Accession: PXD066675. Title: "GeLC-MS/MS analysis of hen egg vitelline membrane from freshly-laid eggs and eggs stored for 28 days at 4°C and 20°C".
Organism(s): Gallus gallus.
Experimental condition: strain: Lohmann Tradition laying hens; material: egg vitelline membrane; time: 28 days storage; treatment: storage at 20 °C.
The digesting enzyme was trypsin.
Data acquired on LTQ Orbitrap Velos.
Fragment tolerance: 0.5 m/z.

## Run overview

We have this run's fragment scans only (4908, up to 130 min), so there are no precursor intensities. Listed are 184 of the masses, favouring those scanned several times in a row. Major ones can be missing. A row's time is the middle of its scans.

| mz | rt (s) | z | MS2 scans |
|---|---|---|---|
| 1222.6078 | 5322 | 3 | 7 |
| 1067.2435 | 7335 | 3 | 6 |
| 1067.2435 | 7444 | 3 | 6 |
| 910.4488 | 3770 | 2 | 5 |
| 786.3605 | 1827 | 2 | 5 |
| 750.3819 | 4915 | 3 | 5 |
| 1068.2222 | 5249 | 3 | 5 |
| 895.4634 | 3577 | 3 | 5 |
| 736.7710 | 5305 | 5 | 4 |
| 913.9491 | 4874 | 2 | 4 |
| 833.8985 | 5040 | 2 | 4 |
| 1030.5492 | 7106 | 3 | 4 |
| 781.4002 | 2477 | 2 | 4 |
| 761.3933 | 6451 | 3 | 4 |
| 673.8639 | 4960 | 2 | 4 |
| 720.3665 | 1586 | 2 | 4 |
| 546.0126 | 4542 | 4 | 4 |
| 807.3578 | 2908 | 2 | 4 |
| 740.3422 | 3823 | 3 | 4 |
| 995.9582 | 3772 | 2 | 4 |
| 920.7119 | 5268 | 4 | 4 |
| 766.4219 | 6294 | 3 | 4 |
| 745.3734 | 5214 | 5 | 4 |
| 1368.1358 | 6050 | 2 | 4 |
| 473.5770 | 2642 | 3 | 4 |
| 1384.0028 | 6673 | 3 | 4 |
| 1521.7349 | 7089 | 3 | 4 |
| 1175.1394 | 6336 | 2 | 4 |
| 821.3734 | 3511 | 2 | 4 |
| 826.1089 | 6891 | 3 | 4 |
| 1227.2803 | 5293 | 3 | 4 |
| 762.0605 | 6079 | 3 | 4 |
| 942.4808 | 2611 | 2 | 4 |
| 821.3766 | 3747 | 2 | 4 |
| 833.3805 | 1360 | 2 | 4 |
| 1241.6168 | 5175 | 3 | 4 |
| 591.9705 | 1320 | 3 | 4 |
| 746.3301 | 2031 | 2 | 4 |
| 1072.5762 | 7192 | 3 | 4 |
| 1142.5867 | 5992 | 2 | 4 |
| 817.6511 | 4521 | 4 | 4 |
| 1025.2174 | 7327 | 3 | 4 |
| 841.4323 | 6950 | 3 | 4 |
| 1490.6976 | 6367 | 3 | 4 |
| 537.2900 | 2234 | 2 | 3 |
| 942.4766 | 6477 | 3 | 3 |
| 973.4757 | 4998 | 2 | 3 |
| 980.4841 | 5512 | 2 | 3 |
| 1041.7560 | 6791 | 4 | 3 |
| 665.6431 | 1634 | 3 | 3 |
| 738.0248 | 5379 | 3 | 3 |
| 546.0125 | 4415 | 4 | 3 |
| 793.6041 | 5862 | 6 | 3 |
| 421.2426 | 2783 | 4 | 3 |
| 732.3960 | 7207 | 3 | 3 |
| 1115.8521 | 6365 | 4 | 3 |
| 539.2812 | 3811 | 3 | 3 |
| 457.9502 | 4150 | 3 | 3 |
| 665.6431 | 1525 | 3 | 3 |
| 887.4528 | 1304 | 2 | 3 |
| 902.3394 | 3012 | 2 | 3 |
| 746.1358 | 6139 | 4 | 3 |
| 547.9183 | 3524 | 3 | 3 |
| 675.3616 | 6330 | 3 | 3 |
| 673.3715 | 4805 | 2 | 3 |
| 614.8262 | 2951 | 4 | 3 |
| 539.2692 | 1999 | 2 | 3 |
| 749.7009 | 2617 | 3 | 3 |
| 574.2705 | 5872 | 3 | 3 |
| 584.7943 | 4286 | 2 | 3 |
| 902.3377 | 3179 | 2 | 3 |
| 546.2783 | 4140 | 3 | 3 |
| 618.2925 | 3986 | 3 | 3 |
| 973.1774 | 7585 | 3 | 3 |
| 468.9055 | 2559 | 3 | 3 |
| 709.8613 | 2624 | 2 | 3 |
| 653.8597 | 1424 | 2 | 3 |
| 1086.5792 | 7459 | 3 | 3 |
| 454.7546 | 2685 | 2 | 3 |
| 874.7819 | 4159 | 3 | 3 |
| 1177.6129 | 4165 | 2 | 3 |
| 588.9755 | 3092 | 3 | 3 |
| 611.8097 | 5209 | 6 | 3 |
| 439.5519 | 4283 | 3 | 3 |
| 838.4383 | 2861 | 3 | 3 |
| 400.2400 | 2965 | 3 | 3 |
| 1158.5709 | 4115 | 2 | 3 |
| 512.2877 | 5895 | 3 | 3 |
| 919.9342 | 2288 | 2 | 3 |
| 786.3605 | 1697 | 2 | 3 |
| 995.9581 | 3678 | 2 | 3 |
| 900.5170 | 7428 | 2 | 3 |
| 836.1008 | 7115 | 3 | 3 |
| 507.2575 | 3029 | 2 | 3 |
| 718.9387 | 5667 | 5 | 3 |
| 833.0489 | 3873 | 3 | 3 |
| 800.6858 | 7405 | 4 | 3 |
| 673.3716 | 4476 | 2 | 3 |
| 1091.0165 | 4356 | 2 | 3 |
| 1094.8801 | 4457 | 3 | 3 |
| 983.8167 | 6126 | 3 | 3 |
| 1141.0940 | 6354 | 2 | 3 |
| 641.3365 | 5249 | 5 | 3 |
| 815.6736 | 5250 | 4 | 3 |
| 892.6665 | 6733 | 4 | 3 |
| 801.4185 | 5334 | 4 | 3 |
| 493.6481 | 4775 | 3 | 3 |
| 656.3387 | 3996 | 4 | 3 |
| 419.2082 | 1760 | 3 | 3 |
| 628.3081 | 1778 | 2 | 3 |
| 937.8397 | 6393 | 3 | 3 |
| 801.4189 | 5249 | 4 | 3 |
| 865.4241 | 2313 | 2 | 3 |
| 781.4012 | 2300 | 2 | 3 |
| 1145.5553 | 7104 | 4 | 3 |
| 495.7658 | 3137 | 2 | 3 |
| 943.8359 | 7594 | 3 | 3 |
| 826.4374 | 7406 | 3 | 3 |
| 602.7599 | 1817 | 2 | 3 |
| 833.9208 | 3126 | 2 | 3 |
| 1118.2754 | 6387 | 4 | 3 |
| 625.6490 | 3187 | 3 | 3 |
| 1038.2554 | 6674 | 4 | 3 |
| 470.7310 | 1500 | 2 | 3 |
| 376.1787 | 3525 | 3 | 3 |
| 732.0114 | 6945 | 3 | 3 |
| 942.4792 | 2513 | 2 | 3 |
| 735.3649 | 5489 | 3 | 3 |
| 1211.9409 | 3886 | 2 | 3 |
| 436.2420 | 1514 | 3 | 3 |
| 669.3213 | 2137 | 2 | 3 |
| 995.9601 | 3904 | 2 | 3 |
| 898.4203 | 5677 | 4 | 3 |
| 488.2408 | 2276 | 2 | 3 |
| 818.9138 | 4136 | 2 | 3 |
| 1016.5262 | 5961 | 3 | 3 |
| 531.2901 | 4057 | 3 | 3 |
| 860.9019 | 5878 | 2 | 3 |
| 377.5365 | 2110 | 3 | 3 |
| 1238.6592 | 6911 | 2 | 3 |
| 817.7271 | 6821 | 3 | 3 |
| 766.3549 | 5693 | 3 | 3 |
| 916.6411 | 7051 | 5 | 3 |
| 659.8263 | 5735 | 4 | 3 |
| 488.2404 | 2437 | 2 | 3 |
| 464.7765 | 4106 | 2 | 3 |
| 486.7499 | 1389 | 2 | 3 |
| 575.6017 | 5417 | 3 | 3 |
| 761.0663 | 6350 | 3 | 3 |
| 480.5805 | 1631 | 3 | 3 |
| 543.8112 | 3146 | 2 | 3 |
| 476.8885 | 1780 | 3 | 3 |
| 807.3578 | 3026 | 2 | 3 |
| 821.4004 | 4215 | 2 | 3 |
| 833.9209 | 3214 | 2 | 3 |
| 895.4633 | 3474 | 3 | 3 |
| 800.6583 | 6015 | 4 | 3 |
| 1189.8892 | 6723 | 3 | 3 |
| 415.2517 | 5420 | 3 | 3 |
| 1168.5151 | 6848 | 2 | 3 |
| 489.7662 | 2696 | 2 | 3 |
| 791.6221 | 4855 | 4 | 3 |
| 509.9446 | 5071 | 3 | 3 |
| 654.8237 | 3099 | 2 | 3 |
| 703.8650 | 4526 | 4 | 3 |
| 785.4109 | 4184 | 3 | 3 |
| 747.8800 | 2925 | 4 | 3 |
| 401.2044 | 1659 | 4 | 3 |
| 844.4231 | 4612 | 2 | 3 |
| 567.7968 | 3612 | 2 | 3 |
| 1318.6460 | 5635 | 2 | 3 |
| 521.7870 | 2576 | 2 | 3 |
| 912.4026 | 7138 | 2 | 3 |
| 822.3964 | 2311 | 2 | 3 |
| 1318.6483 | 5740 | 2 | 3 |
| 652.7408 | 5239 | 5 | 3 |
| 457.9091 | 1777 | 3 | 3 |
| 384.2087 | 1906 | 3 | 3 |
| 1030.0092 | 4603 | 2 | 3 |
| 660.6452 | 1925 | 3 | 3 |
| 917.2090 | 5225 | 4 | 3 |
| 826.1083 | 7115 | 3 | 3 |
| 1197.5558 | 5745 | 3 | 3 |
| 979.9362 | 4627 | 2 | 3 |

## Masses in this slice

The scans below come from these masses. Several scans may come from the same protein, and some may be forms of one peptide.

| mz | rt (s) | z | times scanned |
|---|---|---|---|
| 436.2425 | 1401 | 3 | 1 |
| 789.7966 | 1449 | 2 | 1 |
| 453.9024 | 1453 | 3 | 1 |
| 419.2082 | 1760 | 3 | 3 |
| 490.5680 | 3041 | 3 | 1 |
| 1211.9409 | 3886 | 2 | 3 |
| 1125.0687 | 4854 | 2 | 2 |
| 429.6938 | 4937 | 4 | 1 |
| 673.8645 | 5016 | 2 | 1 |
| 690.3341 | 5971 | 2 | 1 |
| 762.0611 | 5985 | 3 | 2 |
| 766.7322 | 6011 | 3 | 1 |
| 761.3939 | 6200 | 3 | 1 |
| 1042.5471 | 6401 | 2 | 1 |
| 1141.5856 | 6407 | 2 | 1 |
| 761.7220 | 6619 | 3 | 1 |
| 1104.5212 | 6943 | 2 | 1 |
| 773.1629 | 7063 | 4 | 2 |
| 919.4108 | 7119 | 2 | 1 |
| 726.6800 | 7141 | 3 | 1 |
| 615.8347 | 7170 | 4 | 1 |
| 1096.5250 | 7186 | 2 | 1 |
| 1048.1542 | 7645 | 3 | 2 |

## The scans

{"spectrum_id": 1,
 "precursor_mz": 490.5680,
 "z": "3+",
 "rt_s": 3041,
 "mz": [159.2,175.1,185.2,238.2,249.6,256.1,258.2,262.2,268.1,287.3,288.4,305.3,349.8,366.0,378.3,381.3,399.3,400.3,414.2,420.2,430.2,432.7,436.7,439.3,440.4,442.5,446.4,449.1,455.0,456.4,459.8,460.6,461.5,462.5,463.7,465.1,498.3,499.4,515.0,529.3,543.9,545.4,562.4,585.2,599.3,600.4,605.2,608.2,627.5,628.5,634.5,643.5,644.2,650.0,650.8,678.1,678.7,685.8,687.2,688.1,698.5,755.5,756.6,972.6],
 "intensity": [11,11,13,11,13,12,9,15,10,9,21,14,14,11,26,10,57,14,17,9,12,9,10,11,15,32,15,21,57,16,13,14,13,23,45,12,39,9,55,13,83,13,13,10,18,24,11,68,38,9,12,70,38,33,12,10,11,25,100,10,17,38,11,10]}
Fragment matches: none
Best hit: unidentified

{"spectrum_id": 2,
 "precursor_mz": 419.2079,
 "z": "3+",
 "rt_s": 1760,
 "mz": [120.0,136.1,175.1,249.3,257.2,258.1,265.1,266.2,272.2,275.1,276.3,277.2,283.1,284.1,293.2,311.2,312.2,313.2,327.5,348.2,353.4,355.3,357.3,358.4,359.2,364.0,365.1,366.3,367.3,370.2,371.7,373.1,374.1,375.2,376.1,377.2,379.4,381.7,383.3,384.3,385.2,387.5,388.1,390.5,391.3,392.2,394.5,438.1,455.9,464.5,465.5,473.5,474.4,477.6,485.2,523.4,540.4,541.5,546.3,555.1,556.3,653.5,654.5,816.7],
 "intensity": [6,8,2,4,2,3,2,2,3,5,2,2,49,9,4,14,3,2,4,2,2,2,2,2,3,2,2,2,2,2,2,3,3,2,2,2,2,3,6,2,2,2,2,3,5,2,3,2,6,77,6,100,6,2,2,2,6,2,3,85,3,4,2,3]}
Fragment matches: y4+ = 540.4; y5+ +L = 653.5; y7++ +EY = 473.5; y8++ +Y = 555.1; b2+ +FY = 311.2; y7-H2O++ = 464.5; a2+ = 283.1; imm. Y = 136.1; y4+ M+1 = 541.5; y5+ M+1 = 654.5
Best hit: FYEYLQHQK (0.99)
Protein: Ovocalyxin-32 (Q90YI1)

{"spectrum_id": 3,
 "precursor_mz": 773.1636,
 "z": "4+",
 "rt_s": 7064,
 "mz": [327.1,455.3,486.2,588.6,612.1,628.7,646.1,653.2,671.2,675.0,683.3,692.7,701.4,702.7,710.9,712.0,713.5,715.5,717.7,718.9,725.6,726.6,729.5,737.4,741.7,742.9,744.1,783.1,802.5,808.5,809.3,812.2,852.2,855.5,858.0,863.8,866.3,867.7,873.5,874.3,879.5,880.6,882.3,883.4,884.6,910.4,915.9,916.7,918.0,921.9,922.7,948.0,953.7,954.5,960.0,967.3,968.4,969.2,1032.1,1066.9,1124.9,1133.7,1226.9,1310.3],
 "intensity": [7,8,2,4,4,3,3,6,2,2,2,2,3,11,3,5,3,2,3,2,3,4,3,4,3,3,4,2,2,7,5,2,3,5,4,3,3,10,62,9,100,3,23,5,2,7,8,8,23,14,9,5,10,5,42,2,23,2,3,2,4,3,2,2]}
Fragment matches: y12++ = 702.7; y15++ +M(+15.99)VL = 882.3; y16++ +A = 918.0; y17++ +T = 968.4; y18++ +Q = 1032.1; y24+++ = 879.5; y25+++ +Q = 921.9; y26+++ +L = 960.0; b3+ +NVL = 327.1; b4+ +Q = 455.3; y26-H2O+++ = 953.7
Best hit: NVLQPSSVDSQTAM(+15.99)VLVNAIVFKGLWEK (0.90)
Protein: Ovalbumin (SERPINB14, P01012)

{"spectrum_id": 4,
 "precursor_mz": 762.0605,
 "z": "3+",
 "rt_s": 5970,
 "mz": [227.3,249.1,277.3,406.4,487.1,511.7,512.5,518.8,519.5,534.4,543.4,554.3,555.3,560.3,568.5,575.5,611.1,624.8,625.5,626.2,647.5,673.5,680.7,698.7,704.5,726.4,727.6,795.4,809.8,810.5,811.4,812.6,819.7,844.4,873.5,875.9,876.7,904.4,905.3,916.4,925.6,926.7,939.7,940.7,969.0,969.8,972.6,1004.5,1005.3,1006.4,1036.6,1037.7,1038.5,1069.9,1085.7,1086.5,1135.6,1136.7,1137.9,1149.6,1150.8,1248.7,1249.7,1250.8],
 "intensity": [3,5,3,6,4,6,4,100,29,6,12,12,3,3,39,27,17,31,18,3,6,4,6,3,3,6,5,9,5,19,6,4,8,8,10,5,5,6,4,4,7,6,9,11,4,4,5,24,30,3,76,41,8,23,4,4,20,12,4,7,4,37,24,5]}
Fragment matches: y4+ = 534.4; y5+ +L = 647.5; y6+ +Y = 810.5; y8+ +PE = 1036.6; y8++ = 518.8; y9+ +L = 1149.6; y9++ = 575.5; y11++ +PI = 680.7; y14++ +ERY = 904.4; y15++ +E = 969.0; b2+ +LY = 277.3; b7+ = 925.6; b9+ +PI = 1135.6; b9++ = 568.5; b10+ +L = 1248.7; b10++ = 624.8; b11++ +P = 673.5; b13++ +EY = 819.7; b17++ = 1069.9; a2+ = 249.1; y7+ or b15++ = 939.7; y16++ or b8-H2O+ = 1004.5; y6+ M+1 = 811.4; y8+ M+1 = 1037.7; b9+ M+1 = 1136.7; b10+ M+1 = 1249.7
Best hit: LYAEERYPILPEYLQC(+57.02)VK (0.99)
Protein: Ovalbumin (SERPINB14, P01012)

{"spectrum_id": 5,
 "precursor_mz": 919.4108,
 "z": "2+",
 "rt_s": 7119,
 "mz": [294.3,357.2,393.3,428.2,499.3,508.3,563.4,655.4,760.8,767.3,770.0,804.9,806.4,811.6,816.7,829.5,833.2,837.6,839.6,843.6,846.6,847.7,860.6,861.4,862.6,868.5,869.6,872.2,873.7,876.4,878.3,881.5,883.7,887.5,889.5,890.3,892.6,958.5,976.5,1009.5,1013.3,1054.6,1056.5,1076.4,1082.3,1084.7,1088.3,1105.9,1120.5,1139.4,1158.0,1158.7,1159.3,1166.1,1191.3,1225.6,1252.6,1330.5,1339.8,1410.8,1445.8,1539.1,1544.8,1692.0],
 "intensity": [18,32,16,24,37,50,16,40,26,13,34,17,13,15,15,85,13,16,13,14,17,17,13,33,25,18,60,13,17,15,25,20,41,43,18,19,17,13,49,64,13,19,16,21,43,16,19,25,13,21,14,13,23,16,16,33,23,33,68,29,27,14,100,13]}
Fragment matches: y2+ +FK = 294.3; y6+ = 829.5; y7+ +F = 976.5; y9+ +M(+15.99)E = 1252.6; y10+ +S = 1339.8; y11+ +A = 1410.8; y13++ +GA = 770.0; b4+ = 357.2; b5+ +A = 428.2; b6+ +A = 499.3; b10+ = 1009.5; b14+ = 1544.8; b15+ +F = 1692.0; y7-H2O+ = 958.5
Best hit: (+42.01)-GSIGAASM(+15.99)EFC(+57.02)FDIFK (0.99)
Protein: a variant or close relative of Ovalbumin (SERPINB14, P01012)

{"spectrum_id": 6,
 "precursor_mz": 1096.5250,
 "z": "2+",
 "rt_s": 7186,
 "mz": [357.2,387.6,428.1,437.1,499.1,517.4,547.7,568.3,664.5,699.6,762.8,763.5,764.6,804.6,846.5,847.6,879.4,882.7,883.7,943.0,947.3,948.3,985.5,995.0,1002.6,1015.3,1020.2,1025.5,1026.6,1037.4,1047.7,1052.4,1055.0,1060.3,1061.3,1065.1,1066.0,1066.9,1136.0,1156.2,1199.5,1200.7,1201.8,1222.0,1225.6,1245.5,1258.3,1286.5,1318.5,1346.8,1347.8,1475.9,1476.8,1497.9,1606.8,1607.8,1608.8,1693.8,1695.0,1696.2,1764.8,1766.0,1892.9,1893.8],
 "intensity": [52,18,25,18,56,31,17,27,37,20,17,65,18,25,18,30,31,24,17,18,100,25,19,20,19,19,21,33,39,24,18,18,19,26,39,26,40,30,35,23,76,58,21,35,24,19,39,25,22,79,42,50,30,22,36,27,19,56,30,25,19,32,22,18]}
Compared with scan 5, the neutral mass is about 354.23 Da heavier. Recurring here: that scan's b4+, b5+ and b6+. Moved by the same mass, divided by the ion's charge: scan 5's y9+ to 1606.8 (y12+ here), y10+ to 1693.8 (y13+ here), y11+ to 1764.8 (y14+ here), y13++ to 947.3 (y16++ here).
Fragment matches: y4+ = 517.4; y5+ +F = 664.5; y9+ = 1199.5; y10+ +F = 1346.8; y11+ +E = 1475.9; y12+ +M = 1606.8; y13+ +S = 1693.8; y13++ = 847.6; y14+ +A = 1764.8; y16+ +GA = 1892.9; y16++ = 947.3; b4+ = 357.2; b5+ +A = 428.1; b6+ +A = 499.1; b9+ +SME = 846.5; b7-H2O+ = 568.3; y9+ M+1 = 1200.7; y10+ M+1 = 1347.8; y11+ M+1 = 1476.8; y12+ M+1 = 1607.8; y13+ M+1 = 1695.0; y16+ M+1 = 1893.8
Best hit: (+42.01)-GSIGAASMEFC(+57.02)FDIFKELK (0.99)
Protein: a variant or close relative of Ovalbumin (SERPINB14, P01012)

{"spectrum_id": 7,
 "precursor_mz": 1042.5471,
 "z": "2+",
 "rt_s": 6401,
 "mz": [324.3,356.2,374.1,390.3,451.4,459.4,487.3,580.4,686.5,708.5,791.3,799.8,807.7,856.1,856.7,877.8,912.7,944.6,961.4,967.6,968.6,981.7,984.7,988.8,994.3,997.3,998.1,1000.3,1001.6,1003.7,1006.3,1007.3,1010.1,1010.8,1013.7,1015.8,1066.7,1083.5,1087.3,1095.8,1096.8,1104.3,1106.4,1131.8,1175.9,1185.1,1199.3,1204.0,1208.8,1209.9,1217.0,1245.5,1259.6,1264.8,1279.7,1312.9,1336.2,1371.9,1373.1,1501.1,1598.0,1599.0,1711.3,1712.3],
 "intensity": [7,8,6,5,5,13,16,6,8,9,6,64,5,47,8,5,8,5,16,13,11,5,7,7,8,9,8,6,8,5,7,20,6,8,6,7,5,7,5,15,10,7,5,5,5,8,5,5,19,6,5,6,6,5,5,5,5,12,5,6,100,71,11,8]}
Fragment matches: y3+ +LYR = 451.4; y4+ +E = 580.4; y5+ +K = 708.5; y6+ +V = 807.7; y7+ +C(+57.02) = 967.6; y8+ +Q = 1095.8; y9+ +L = 1208.8; y10+ +Y = 1371.9; y10++ = 686.5; y11+ +E = 1501.1; y12+ +P = 1598.0; y12++ = 799.8; y13+ +L = 1711.3; y13++ = 856.1; y14++ +I = 912.7; y15++ +P = 961.4; b4+ = 487.3; b3-H2O+ = 356.2; a4+ = 459.4; y8+ M+1 = 1096.8; y9+ M+1 = 1209.9; y10+ M+1 = 1373.1; y12+ M+1 = 1599.0; y13+ M+1 = 1712.3
Best hit: YPILPEYLQC(+57.02)VKELYR (0.99)
Protein: Ovalbumin (SERPINB14, P01012)

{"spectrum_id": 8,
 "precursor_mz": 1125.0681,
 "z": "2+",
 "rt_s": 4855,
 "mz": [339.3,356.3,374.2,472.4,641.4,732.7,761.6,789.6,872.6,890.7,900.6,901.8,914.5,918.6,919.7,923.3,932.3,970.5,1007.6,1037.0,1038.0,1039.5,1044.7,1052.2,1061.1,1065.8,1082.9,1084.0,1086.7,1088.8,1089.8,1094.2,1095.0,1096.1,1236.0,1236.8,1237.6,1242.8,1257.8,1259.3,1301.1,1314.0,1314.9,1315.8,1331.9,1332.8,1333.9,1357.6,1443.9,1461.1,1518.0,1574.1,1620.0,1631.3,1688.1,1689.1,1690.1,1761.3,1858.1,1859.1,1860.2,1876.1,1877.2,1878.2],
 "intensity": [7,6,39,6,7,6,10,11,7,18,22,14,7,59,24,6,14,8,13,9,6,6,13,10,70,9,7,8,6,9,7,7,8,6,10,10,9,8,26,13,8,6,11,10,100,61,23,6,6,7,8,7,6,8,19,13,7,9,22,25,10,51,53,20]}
Fragment matches: y3+ +QAR = 374.2; y7+ = 732.7; y9+ +FQ = 1007.6; y12+ +PIN = 1331.9; y13+ +E = 1461.1; y14+ +L = 1574.1; y16+ +GG = 1688.1; b7+ = 789.6; b8+ +E = 918.6; b11+ +PIN = 1242.8; b13+ +FQ = 1518.0; b17+ = 1876.1; y3-H2O+ = 356.3; y4-NH3+ = 472.4; y12-NH3+ = 1314.9; y13-NH3+ = 1443.9; b8-H2O+ = 900.6; b17-H2O+ = 1858.1; a7+ = 761.6; a8+ = 890.7; b8-H2O+ M+1 = 901.8; b8+ M+1 = 919.7; y12-NH3+ M+1 = 1315.8; y12+ M+1 = 1332.8; y16+ M+1 = 1689.1; b17-H2O+ M+1 = 1859.1; b17+ M+1 = 1877.2
Best hit: ELYRGGLEPINFQTAADQAR (0.99)
Protein: Ovalbumin (SERPINB14, P01012)

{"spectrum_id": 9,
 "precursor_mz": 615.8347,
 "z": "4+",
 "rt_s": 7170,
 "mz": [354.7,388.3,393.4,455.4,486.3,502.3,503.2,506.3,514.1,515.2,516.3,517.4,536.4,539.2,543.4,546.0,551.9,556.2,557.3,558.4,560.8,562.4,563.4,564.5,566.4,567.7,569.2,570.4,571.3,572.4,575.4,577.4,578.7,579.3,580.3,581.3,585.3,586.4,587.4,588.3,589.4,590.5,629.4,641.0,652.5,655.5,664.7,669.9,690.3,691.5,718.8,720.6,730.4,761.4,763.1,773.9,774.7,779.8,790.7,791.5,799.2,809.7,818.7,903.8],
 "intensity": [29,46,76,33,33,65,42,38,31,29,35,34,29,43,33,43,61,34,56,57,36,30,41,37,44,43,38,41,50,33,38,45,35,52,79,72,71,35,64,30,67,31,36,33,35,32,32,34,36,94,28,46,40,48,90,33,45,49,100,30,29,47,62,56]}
Fragment matches: y3+ +VFK = 393.4; y4+ +I = 506.3; y5+ +A = 577.4; y6+ +N = 691.5; y7+ +V = 790.7; y8+ +L = 903.8; y15++ = 818.7; b4+ = 455.4; b11++ = 578.7; b13++ +TA = 664.7; b15++ +MV = 779.8
Best hit: NVLQPSSVDSQTAMVLVNAIVFK (0.99)
Protein: Ovalbumin (SERPINB14, P01012)

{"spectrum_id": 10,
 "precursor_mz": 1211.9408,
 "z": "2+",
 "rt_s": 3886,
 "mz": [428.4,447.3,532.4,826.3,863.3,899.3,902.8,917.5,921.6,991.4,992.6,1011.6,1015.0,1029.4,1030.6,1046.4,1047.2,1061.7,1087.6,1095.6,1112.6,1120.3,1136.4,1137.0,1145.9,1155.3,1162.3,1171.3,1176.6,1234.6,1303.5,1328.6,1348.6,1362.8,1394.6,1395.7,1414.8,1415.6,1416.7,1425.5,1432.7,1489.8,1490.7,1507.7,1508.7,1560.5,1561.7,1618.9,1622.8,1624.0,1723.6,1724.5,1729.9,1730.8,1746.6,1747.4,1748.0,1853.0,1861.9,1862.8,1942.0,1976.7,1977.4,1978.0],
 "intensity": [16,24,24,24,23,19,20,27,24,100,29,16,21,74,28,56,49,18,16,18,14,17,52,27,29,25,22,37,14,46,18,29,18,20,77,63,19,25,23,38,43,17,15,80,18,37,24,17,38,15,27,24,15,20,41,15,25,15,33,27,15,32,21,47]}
Fragment matches: y4+ = 447.3; y7+ +WDD = 863.3; y8+ +K = 991.4; y9+ +E = 1120.3; y10+ +N = 1234.6; y11+ +C(+57.02) = 1394.6; y12+ +L = 1507.7; y13+ +D = 1622.8; y14+ +T = 1723.6; y15+ +E = 1853.0; b8+ = 1029.4; b10+ +C(+57.02)N = 1303.5; b11+ +E = 1432.7; b12+ +K = 1560.5; b13+ +W = 1746.6; b14+ +D = 1861.9; b15+ +D = 1976.7; b16++ +D = 1046.4; b8-H2O+ = 1011.6; b11-NH3+ = 1415.6; y11+ M+1 = 1395.7; b11-NH3+ M+1 = 1416.7; y12+ M+1 = 1508.7; y14+ M+1 = 1724.5; b14+ M+1 = 1862.8
Best hit: YSC(+57.02)C(+57.02)ETDLC(+57.02)NEKWDDDPTD (0.99)
Protein: HEP21 secreted LY6/PLAUR domain containing, MHCB region (HEP21, E6N1V2)

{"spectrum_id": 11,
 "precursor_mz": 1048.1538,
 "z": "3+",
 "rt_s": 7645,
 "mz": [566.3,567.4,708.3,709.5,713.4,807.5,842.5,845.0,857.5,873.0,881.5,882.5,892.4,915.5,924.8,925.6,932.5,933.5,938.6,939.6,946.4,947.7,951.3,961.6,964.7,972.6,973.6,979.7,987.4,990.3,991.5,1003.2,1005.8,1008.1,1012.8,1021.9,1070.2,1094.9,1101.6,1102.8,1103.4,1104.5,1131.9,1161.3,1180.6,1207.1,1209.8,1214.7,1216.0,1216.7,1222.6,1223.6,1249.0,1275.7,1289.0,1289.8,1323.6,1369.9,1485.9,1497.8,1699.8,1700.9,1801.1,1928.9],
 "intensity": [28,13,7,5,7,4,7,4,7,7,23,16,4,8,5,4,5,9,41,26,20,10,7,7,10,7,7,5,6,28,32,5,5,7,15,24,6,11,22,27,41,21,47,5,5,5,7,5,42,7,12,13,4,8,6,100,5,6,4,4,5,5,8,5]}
Fragment matches: y4+ = 566.3; y5+ +F = 713.4; y7+ +PA = 881.5; y8+ +G = 938.6; y9+ +Y = 1101.6; y10+ +L = 1214.7; b11+ = 1222.6; b13+ +FQ = 1497.8; b15+ +DS = 1699.8; b17+ +TQ = 1928.9; b18++ +L = 1021.9; b19++ +Y = 1103.4; b20++ +G = 1131.9; b22++ +PA = 1216.0; b18-H2O++ = 1012.8; y4+ M+1 = 567.4; y7+ M+1 = 882.5; y8+ M+1 = 939.6; b15+ M+1 = 1700.9
Best hit: FGLM(+15.99)EDGVEDIFQDSTQLYGPAFPFFR (0.90)
Protein: Clusterin (CLU, A0A8V0Y0J2)

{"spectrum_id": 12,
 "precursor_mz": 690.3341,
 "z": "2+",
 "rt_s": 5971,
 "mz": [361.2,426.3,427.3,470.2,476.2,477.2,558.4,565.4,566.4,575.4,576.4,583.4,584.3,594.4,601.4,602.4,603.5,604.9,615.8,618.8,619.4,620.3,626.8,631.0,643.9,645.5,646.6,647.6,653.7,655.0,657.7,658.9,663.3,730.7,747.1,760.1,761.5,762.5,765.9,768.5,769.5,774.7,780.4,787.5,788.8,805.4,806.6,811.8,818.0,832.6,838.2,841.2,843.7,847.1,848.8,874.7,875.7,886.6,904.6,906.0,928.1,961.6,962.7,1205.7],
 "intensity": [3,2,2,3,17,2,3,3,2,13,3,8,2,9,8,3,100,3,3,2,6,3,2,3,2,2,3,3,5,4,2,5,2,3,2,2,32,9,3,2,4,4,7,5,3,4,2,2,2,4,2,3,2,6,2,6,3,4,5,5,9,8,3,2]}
Fragment matches: y3+ +GER = 361.2; y4+ +N(+0.98) = 476.2; y5+ +V = 575.4; y6+ +W = 761.5; y7+ +I = 874.7; y8+ +S = 961.6; y10++ +PF = 603.5; b6+ = 619.4; b7+ +W = 805.4; b8+ +V = 904.6; y5-NH3+ = 558.4; y10-H2O++ = 594.4; b6-H2O+ = 601.4; b7-H2O+ = 787.5; b8-H2O+ = 886.6; y4+ M+1 = 477.2; y5+ M+1 = 576.4; b6-H2O+ M+1 = 602.4; b6+ M+1 = 620.3; y6+ M+1 = 762.5; y7+ M+1 = 875.7; y8+ M+1 = 962.7
Best hit: SSPFSIWVN(+0.98)GER (0.98)
Protein: Clusterin (CLU, A0A8V0Y0J2)

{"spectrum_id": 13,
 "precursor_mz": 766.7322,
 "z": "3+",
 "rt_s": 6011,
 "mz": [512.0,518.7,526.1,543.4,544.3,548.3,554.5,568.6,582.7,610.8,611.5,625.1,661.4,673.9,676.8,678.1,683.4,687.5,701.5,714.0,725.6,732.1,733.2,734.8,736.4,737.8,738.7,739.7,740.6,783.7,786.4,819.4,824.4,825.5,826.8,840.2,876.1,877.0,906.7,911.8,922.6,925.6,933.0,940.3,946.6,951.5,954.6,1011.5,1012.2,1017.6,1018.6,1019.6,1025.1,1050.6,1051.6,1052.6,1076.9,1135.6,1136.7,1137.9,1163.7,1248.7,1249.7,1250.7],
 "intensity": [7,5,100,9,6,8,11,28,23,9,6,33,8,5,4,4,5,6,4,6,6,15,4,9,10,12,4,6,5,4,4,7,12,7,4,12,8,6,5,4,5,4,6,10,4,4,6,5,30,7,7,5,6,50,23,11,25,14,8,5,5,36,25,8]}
Compared with scan 4, this peptide measures about 14.02 Da heavier. Shared peaks include scan 4's b7+, b9+, b9++, b10+ and b10++. Moved by the same mass, divided by the ion's charge: that scan's b17++ to 1076.9, y4+ to 548.3, y5+ to 661.4, y6+ to 824.4, y8+ to 1050.6.
Fragment matches: y4+ = 548.3; y5+ +L = 661.4; y6+ +Y = 824.4; y8+ +PE = 1050.6; y8++ = 526.1; y9+ +L = 1163.7; y9++ = 582.7; y11++ +PI = 687.5; b7+ = 925.6; b9+ +PI = 1135.6; b9++ = 568.6; b10+ +L = 1248.7; b10++ = 625.1; b12++ +PE = 737.8; b14++ +YL = 876.1; b15++ +Q = 940.3; b17++ +C(+71.04)V = 1076.9; y6+ M+1 = 825.5; y8+ M+1 = 1051.6; b9+ M+1 = 1136.7; b10+ M+1 = 1249.7
Best hit: LYAEERYPILPEYLQC(+71.04)VK (0.70)
Protein: Ovalbumin (SERPINB14, P01012), if the peptide is right

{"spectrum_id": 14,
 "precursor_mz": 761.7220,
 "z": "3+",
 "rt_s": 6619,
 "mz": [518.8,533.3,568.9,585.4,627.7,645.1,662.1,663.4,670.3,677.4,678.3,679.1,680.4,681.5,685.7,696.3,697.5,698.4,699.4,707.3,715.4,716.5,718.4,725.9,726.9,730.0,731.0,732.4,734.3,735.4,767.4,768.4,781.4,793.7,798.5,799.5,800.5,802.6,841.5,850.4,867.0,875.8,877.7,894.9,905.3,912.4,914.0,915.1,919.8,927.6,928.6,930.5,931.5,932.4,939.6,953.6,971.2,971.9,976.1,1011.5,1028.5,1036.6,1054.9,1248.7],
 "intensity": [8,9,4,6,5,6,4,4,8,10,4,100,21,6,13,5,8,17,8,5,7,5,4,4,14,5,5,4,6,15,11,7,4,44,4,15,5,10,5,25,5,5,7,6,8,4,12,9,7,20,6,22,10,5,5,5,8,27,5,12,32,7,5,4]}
Fragment matches: y5+ = 533.3; y6+ +F = 680.4; y7+ +S = 767.4; y8+ +Y = 930.5; y12++ = 679.1; y14++ +TK = 793.7; y15++ +I = 850.4; y16++ +Q = 914.0; y17++ +D = 971.9; y18++ +L = 1028.5; y18+++ = 685.7; b5+ = 585.4; b6+ +I = 698.4; b7+ +T = 799.5; b8+ +K = 927.6; b12++ = 677.4; b14++ +YS = 802.6; b17++ +FSL = 976.1; y6-NH3+ = 663.4; y8-H2O+ = 912.4; b7-H2O+ = 781.4; b18++ or y9-H2O+ = 1011.5; y6+ M+1 = 681.5; b6+ M+1 = 699.4; y7+ M+1 = 768.4; b7+ M+1 = 800.5; b8+ M+1 = 928.6; y8+ M+1 = 931.5
Best hit: DILDQITKPN(+0.98)DVYSFSLASR (0.90)
Protein: Ovalbumin (SERPINB14, P01012) (or a close relative)

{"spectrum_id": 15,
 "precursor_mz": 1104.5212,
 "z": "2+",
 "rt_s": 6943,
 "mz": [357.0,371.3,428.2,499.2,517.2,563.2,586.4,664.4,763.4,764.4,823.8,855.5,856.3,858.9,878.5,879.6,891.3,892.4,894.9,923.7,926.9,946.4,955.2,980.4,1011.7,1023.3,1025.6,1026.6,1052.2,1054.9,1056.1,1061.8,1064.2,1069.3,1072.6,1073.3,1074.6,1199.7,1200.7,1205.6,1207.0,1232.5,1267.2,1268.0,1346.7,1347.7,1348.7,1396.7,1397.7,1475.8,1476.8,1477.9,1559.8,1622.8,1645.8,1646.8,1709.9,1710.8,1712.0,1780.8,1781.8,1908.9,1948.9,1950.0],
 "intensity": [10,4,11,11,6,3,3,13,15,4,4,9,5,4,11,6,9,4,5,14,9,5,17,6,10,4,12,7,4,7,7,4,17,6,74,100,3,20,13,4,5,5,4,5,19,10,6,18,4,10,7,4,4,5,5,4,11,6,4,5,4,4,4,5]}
Relative to scan 6, the neutral mass is about 15.99 Da heavier. Shared peaks include scan 6's b4+, b5+, b6+, y4+, y5+, y9+, y10+ and y11+. Moved by the same mass, divided by the ion's charge: scan 6's y12+ to 1622.8, y13+ to 1709.9, y13++ to 855.5, y14+ to 1780.8, y16+ to 1908.9.
Fragment matches: y4+ = 517.2; y5+ +F = 664.4; y9+ = 1199.7; y10+ +F = 1346.7; y11+ +E = 1475.8; y12+ +M(+15.99) = 1622.8; y13+ +S = 1709.9; y13++ = 855.5; y14+ +A = 1780.8; y14++ = 891.3; y15++ +A = 926.9; y16+ +G = 1908.9; y16++ = 955.2; y17++ +I = 1011.7; b4+ = 357.0; b5+ +A = 428.2; b6+ +A = 499.2; b7+ +S = 586.4; b17+ = 1948.9; y3-H2O+ = 371.3; y9+ M+1 = 1200.7; y10+ M+1 = 1347.7; y11+ M+1 = 1476.8; y13+ M+1 = 1710.8; y14+ M+1 = 1781.8; b17+ M+1 = 1950.0
Best hit: (+42.01)-GSIGAASM(+15.99)EFC(+57.02)FDIFKELK (0.99)
Protein: a variant or close relative of Ovalbumin (SERPINB14, P01012)

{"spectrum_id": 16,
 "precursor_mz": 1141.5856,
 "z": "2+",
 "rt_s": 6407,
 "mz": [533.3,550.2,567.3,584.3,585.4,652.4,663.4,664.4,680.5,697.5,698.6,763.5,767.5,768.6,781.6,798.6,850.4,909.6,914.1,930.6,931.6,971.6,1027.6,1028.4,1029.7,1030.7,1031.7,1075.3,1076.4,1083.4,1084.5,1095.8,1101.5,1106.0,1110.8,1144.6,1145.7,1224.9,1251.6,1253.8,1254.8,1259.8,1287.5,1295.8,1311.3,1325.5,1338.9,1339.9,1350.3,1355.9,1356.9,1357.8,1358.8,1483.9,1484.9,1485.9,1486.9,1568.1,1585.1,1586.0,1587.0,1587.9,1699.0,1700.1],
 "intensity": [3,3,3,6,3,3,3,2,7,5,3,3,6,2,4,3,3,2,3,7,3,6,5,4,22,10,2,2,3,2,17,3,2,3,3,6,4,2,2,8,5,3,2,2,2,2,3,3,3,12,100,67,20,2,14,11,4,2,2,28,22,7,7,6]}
Against scan 14, the neutral mass is about 0.99 Da lighter. The peaks in common include scan 14's b5+, y5+, y7+ and y8+.
Fragment matches: y5+ = 533.3; y7+ +SF = 767.5; y8+ +Y = 930.6; y9+ +V = 1029.7; y12+ +PND = 1355.9; y13+ +K = 1483.9; y18++ = 1027.6; y19++ +I = 1084.5; b5+ = 585.4; b11+ = 1253.8; y6-NH3+ = 663.4; b5-H2O+ = 567.3; b7-H2O+ = 781.6; b8-H2O+ = 909.6; b14-NH3+ = 1586.0; a10+ = 1110.8; y7+ M+1 = 768.6; y8+ M+1 = 931.6; y9+ M+1 = 1030.7; b11+ M+1 = 1254.8; b14-NH3+ M+1 = 1587.0
Best hit: DILDQITKPNDVYSFSLASR (0.99)
Protein: Ovalbumin (SERPINB14, P01012) (or a close relative)

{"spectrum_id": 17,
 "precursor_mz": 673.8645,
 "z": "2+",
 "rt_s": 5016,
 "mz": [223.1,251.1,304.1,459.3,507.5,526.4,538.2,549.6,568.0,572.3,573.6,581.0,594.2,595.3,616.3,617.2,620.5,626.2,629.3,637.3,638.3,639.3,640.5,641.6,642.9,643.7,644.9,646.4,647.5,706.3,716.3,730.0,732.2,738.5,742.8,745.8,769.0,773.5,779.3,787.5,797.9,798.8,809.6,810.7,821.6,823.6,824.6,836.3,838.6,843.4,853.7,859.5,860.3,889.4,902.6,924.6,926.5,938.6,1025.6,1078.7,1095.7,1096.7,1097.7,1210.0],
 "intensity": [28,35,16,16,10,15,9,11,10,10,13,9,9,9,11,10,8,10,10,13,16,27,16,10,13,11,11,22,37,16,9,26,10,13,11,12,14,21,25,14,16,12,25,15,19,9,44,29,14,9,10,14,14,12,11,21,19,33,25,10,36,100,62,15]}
Fragment matches: y4+ = 526.4; y5+ +L = 639.3; y6+ +V = 738.5; y7+ +A = 809.6; y8+ +D = 924.6; y9+ +T = 1025.6; y10+ +A = 1096.7; b2+ +HI = 251.1; b5+ +ATD = 538.2; b8+ +AVL = 821.6; b3-H2O+ = 304.1; y7+ M+1 = 810.7; y10+ M+1 = 1097.7
Best hit: HIATDAVLFFGR (0.99)
Protein: Ovalbumin (SERPINB14, P01012) (or a close relative)

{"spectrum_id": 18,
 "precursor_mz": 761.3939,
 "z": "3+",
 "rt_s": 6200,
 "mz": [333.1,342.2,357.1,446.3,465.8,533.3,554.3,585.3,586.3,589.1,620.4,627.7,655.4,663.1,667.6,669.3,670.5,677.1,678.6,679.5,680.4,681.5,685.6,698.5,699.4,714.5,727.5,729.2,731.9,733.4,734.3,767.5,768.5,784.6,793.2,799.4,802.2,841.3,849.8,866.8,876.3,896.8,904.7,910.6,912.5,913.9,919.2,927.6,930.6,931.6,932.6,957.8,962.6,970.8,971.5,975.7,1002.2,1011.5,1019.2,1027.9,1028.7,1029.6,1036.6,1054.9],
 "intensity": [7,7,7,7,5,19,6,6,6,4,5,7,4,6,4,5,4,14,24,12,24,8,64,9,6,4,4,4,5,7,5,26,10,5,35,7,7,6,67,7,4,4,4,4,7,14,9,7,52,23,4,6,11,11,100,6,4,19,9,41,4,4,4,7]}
Same neutral mass as scan 16, in a different charge state, but 3 min earlier. Recurring here: scan 16's b5+, y5+, y7+, y8+ and y18++.
Fragment matches: y4+ = 446.3; y5+ +S = 533.3; y6+ +F = 680.4; y7+ +S = 767.5; y8+ +Y = 930.6; y12++ = 678.6; y14++ +TK = 793.2; y15++ +I = 849.8; y16++ +Q = 913.9; y17++ +D = 971.5; y18++ +L = 1027.9; y18+++ = 685.6; b3+ +DIL = 342.2; b5+ +DQ = 585.3; b6+ +I = 698.5; b7+ +T = 799.4; b8+ +K = 927.6; b12++ = 677.1; b16++ = 919.2; b17++ +L = 975.7; y8-H2O+ = 912.5; b18++ or y9-H2O+ = 1011.5; y6+ M+1 = 681.5; y7+ M+1 = 768.5; y8+ M+1 = 931.6
Best hit: DILDQITKPNDVYSFSLASR (0.99)
Protein: Ovalbumin (SERPINB14, P01012) (or a close relative)

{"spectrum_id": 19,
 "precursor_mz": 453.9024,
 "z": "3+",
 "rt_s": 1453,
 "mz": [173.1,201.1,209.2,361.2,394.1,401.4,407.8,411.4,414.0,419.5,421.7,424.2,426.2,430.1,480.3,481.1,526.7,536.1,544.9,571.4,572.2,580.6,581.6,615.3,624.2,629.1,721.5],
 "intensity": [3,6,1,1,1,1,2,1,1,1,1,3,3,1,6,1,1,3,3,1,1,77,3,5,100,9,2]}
Fragment matches: y8++ = 480.3; y9++ +E = 544.9; y10++ +A = 580.6; y11++ +S = 624.2; b2+ +IS = 201.1; a2+ = 173.1
Best hit: ISAETHC(+57.02)SILTK (0.99)
Protein: Mucin-6 (MUC6, F1NBL0)

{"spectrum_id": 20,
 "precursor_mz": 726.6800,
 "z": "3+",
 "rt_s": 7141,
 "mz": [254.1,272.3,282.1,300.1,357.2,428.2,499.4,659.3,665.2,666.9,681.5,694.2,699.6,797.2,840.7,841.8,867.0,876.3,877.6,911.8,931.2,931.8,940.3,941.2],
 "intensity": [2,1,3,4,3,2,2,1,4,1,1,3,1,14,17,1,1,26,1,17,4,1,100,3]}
Fragment matches: y12++ = 797.2; y13++ +S = 840.7; y14++ +A = 876.3; y15++ +A = 911.8; y16++ +G = 940.3; b3+ +(+42.01)-GSI = 300.1; b4+ +G = 357.2; b5+ +A = 428.2; y16-H2O++ = 931.2; b3-H2O+ = 282.1
Best hit: (+42.01)-GSIGAASMEFC(+57.02)FDVFKELK (0.90)
Protein: Ovalbumin (SERPINB14, P01012)

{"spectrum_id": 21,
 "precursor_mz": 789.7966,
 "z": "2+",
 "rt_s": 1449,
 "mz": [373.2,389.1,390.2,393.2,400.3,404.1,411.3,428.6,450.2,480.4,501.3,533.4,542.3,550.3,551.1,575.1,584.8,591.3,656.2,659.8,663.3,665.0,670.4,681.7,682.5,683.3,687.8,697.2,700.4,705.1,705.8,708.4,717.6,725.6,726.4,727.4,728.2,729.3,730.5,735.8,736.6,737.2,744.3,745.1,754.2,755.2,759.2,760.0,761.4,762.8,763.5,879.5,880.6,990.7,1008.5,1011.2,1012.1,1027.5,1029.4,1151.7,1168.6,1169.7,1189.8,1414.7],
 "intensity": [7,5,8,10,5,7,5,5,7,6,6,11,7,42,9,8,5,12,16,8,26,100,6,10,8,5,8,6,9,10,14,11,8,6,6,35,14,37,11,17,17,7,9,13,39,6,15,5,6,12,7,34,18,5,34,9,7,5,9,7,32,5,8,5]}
Relative to scan 10, this peptide measures about 844.29 Da lighter. Recurring here: that scan's b8+. Shifted by that mass: scan 10's y10+ to 390.2 (y3+ here), y11+ to 550.3 (y4+ here), y12+ to 663.3 (y5+ here), y14+ to 879.5 (y7+ here), y15+ to 1008.5 (y8+ here).
Fragment matches: y3+ +NEK = 390.2; y4+ +C(+57.02) = 550.3; y5+ +L = 663.3; y7+ +TD = 879.5; y8+ +E = 1008.5; y9+ +C(+57.02) = 1168.6; y9++ = 584.8; y10++ +C(+57.02) = 665.0; y11++ +S = 708.4; b3+ +YSC(+57.02) = 411.3; b5+ +C(+57.02)E = 700.4; b8+ +TDL = 1029.4; y3-NH3+ = 373.2; y6-NH3+ = 761.4; b3-H2O+ = 393.2; y4+ M+1 = 551.1; y7+ M+1 = 880.6; y9+ M+1 = 1169.7
Best hit: YSC(+57.02)C(+57.02)ETDLC(+57.02)NEK (0.99)
Protein: HEP21 secreted LY6/PLAUR domain containing, MHCB region (HEP21, E6N1V2)

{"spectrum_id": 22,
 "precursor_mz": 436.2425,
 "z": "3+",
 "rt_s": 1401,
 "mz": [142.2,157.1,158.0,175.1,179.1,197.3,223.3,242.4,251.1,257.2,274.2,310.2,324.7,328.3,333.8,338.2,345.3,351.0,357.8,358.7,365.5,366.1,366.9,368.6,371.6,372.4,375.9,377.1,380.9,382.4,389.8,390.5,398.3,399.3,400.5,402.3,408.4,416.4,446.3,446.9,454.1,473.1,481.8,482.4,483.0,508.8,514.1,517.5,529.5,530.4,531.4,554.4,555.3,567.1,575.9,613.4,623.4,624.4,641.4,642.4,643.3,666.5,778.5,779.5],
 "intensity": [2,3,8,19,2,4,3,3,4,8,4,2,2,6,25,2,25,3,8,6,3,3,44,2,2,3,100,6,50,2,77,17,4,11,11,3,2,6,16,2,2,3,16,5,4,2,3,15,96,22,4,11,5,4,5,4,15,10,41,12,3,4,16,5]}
Fragment matches: y1+ +R = 175.1; y2+ +V = 274.2; y3+ +A = 345.3; y4+ +A = 416.4; y5+ +L = 529.5; y6+ +H = 666.5; y6++ = 333.8; y11++ = 575.9; b5+ = 554.4; b6+ +S = 641.4; b7+ +H = 778.5; b7++ = 389.8; b8++ +L = 446.3; b9++ +A = 481.8; b10++ +A = 517.5; y2-NH3+ = 257.2; y3-NH3+ = 328.3; y4-H2O+ = 398.3; y4-NH3+ = 399.3; b6-H2O+ = 623.4; b7-H2O++ = 380.9; y5+ M+1 = 530.4; b5+ M+1 = 555.3; b6+ M+1 = 642.4; b7+ M+1 = 779.5
Best hit: RWGPGSHLAAVR (0.99)
Protein: Ovocleidin-17 (Q9PRS8)

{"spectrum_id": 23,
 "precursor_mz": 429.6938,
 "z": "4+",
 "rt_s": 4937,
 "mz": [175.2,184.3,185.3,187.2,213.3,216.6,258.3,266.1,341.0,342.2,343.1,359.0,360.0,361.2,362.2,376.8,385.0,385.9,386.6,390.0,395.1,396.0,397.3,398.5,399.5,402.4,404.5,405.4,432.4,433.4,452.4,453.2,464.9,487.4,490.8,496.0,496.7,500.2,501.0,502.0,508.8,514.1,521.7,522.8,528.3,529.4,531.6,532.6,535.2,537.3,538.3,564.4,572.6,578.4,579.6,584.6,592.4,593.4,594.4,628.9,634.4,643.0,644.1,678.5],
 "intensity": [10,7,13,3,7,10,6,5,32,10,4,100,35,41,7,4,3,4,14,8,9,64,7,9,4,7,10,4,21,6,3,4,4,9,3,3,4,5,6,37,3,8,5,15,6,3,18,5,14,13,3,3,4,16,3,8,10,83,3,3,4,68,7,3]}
Fragment matches: none
Best hit: not identified

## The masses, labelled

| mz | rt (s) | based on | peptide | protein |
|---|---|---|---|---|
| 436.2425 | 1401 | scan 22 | RWGPGSHLAAVR | Ovocleidin-17 (Q9PRS8) |
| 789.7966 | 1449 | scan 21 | YSC(+57.02)C(+57.02)ETDLC(+57.02)NEK | HEP21 |
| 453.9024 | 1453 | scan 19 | ISAETHC(+57.02)SILTK | MUC6 |
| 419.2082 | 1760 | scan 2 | FYEYLQHQK | Ovocalyxin-32 (Q90YI1) |
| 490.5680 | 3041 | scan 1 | unassigned | - |
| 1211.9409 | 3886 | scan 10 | YSC(+57.02)C(+57.02)ETDLC(+57.02)NEKWDDDPTD | HEP21 |
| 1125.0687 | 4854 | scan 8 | ELYRGGLEPINFQTAADQAR | SERPINB14 |
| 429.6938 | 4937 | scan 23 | unassigned | - |
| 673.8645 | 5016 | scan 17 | HIATDAVLFFGR | SERPINB14 (or a close relative) |
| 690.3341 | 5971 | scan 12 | SSPFSIWVN(+0.98)GER | CLU |
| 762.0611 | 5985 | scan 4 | LYAEERYPILPEYLQC(+57.02)VK | SERPINB14 |
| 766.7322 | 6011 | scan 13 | LYAEERYPILPEYLQC(+71.04)VK (uncertain) | SERPINB14, if the peptide is right |
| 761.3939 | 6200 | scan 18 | DILDQITKPNDVYSFSLASR | SERPINB14 (or a close relative) |
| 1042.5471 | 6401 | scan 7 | YPILPEYLQC(+57.02)VKELYR | SERPINB14 |
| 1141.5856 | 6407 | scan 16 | DILDQITKPNDVYSFSLASR | SERPINB14 (or a close relative) |
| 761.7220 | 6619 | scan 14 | DILDQITKPN(+0.98)DVYSFSLASR | SERPINB14 (or a close relative) |
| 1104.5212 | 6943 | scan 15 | (+42.01)-GSIGAASM(+15.99)EFC(+57.02)FDIFKELK | a variant or close relative of SERPINB14 |
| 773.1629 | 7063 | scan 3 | NVLQPSSVDSQTAM(+15.99)VLVNAIVFKGLWEK | SERPINB14 |
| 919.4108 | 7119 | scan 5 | (+42.01)-GSIGAASM(+15.99)EFC(+57.02)FDIFK | a variant or close relative of SERPINB14 |
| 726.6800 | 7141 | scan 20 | (+42.01)-GSIGAASMEFC(+57.02)FDVFKELK | SERPINB14 |
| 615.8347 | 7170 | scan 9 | NVLQPSSVDSQTAMVLVNAIVFK | SERPINB14 |
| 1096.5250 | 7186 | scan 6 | (+42.01)-GSIGAASMEFC(+57.02)FDIFKELK | a variant or close relative of SERPINB14 |
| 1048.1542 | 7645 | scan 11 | FGLM(+15.99)EDGVEDIFQDSTQLYGPAFPFFR | CLU |

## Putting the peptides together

- Scans 3, 4, 5, 6, 7, 8, 9, 14, 15, 16, 17, 18 and 20: 10 peptides of Ovalbumin (SERPINB14, P01012) or of its close relatives. Scan 13 may belong here too.
- Scans 10 and 21: 2 peptides of HEP21 secreted LY6/PLAUR domain containing, MHCB region (HEP21, E6N1V2). These scans cover residues 89-107 of its 107 residues.
- Scans 11 and 12: 2 peptides of Clusterin (CLU, A0A8V0Y0J2). These scans cover residues 198-209 and 231-257 of its 503 residues.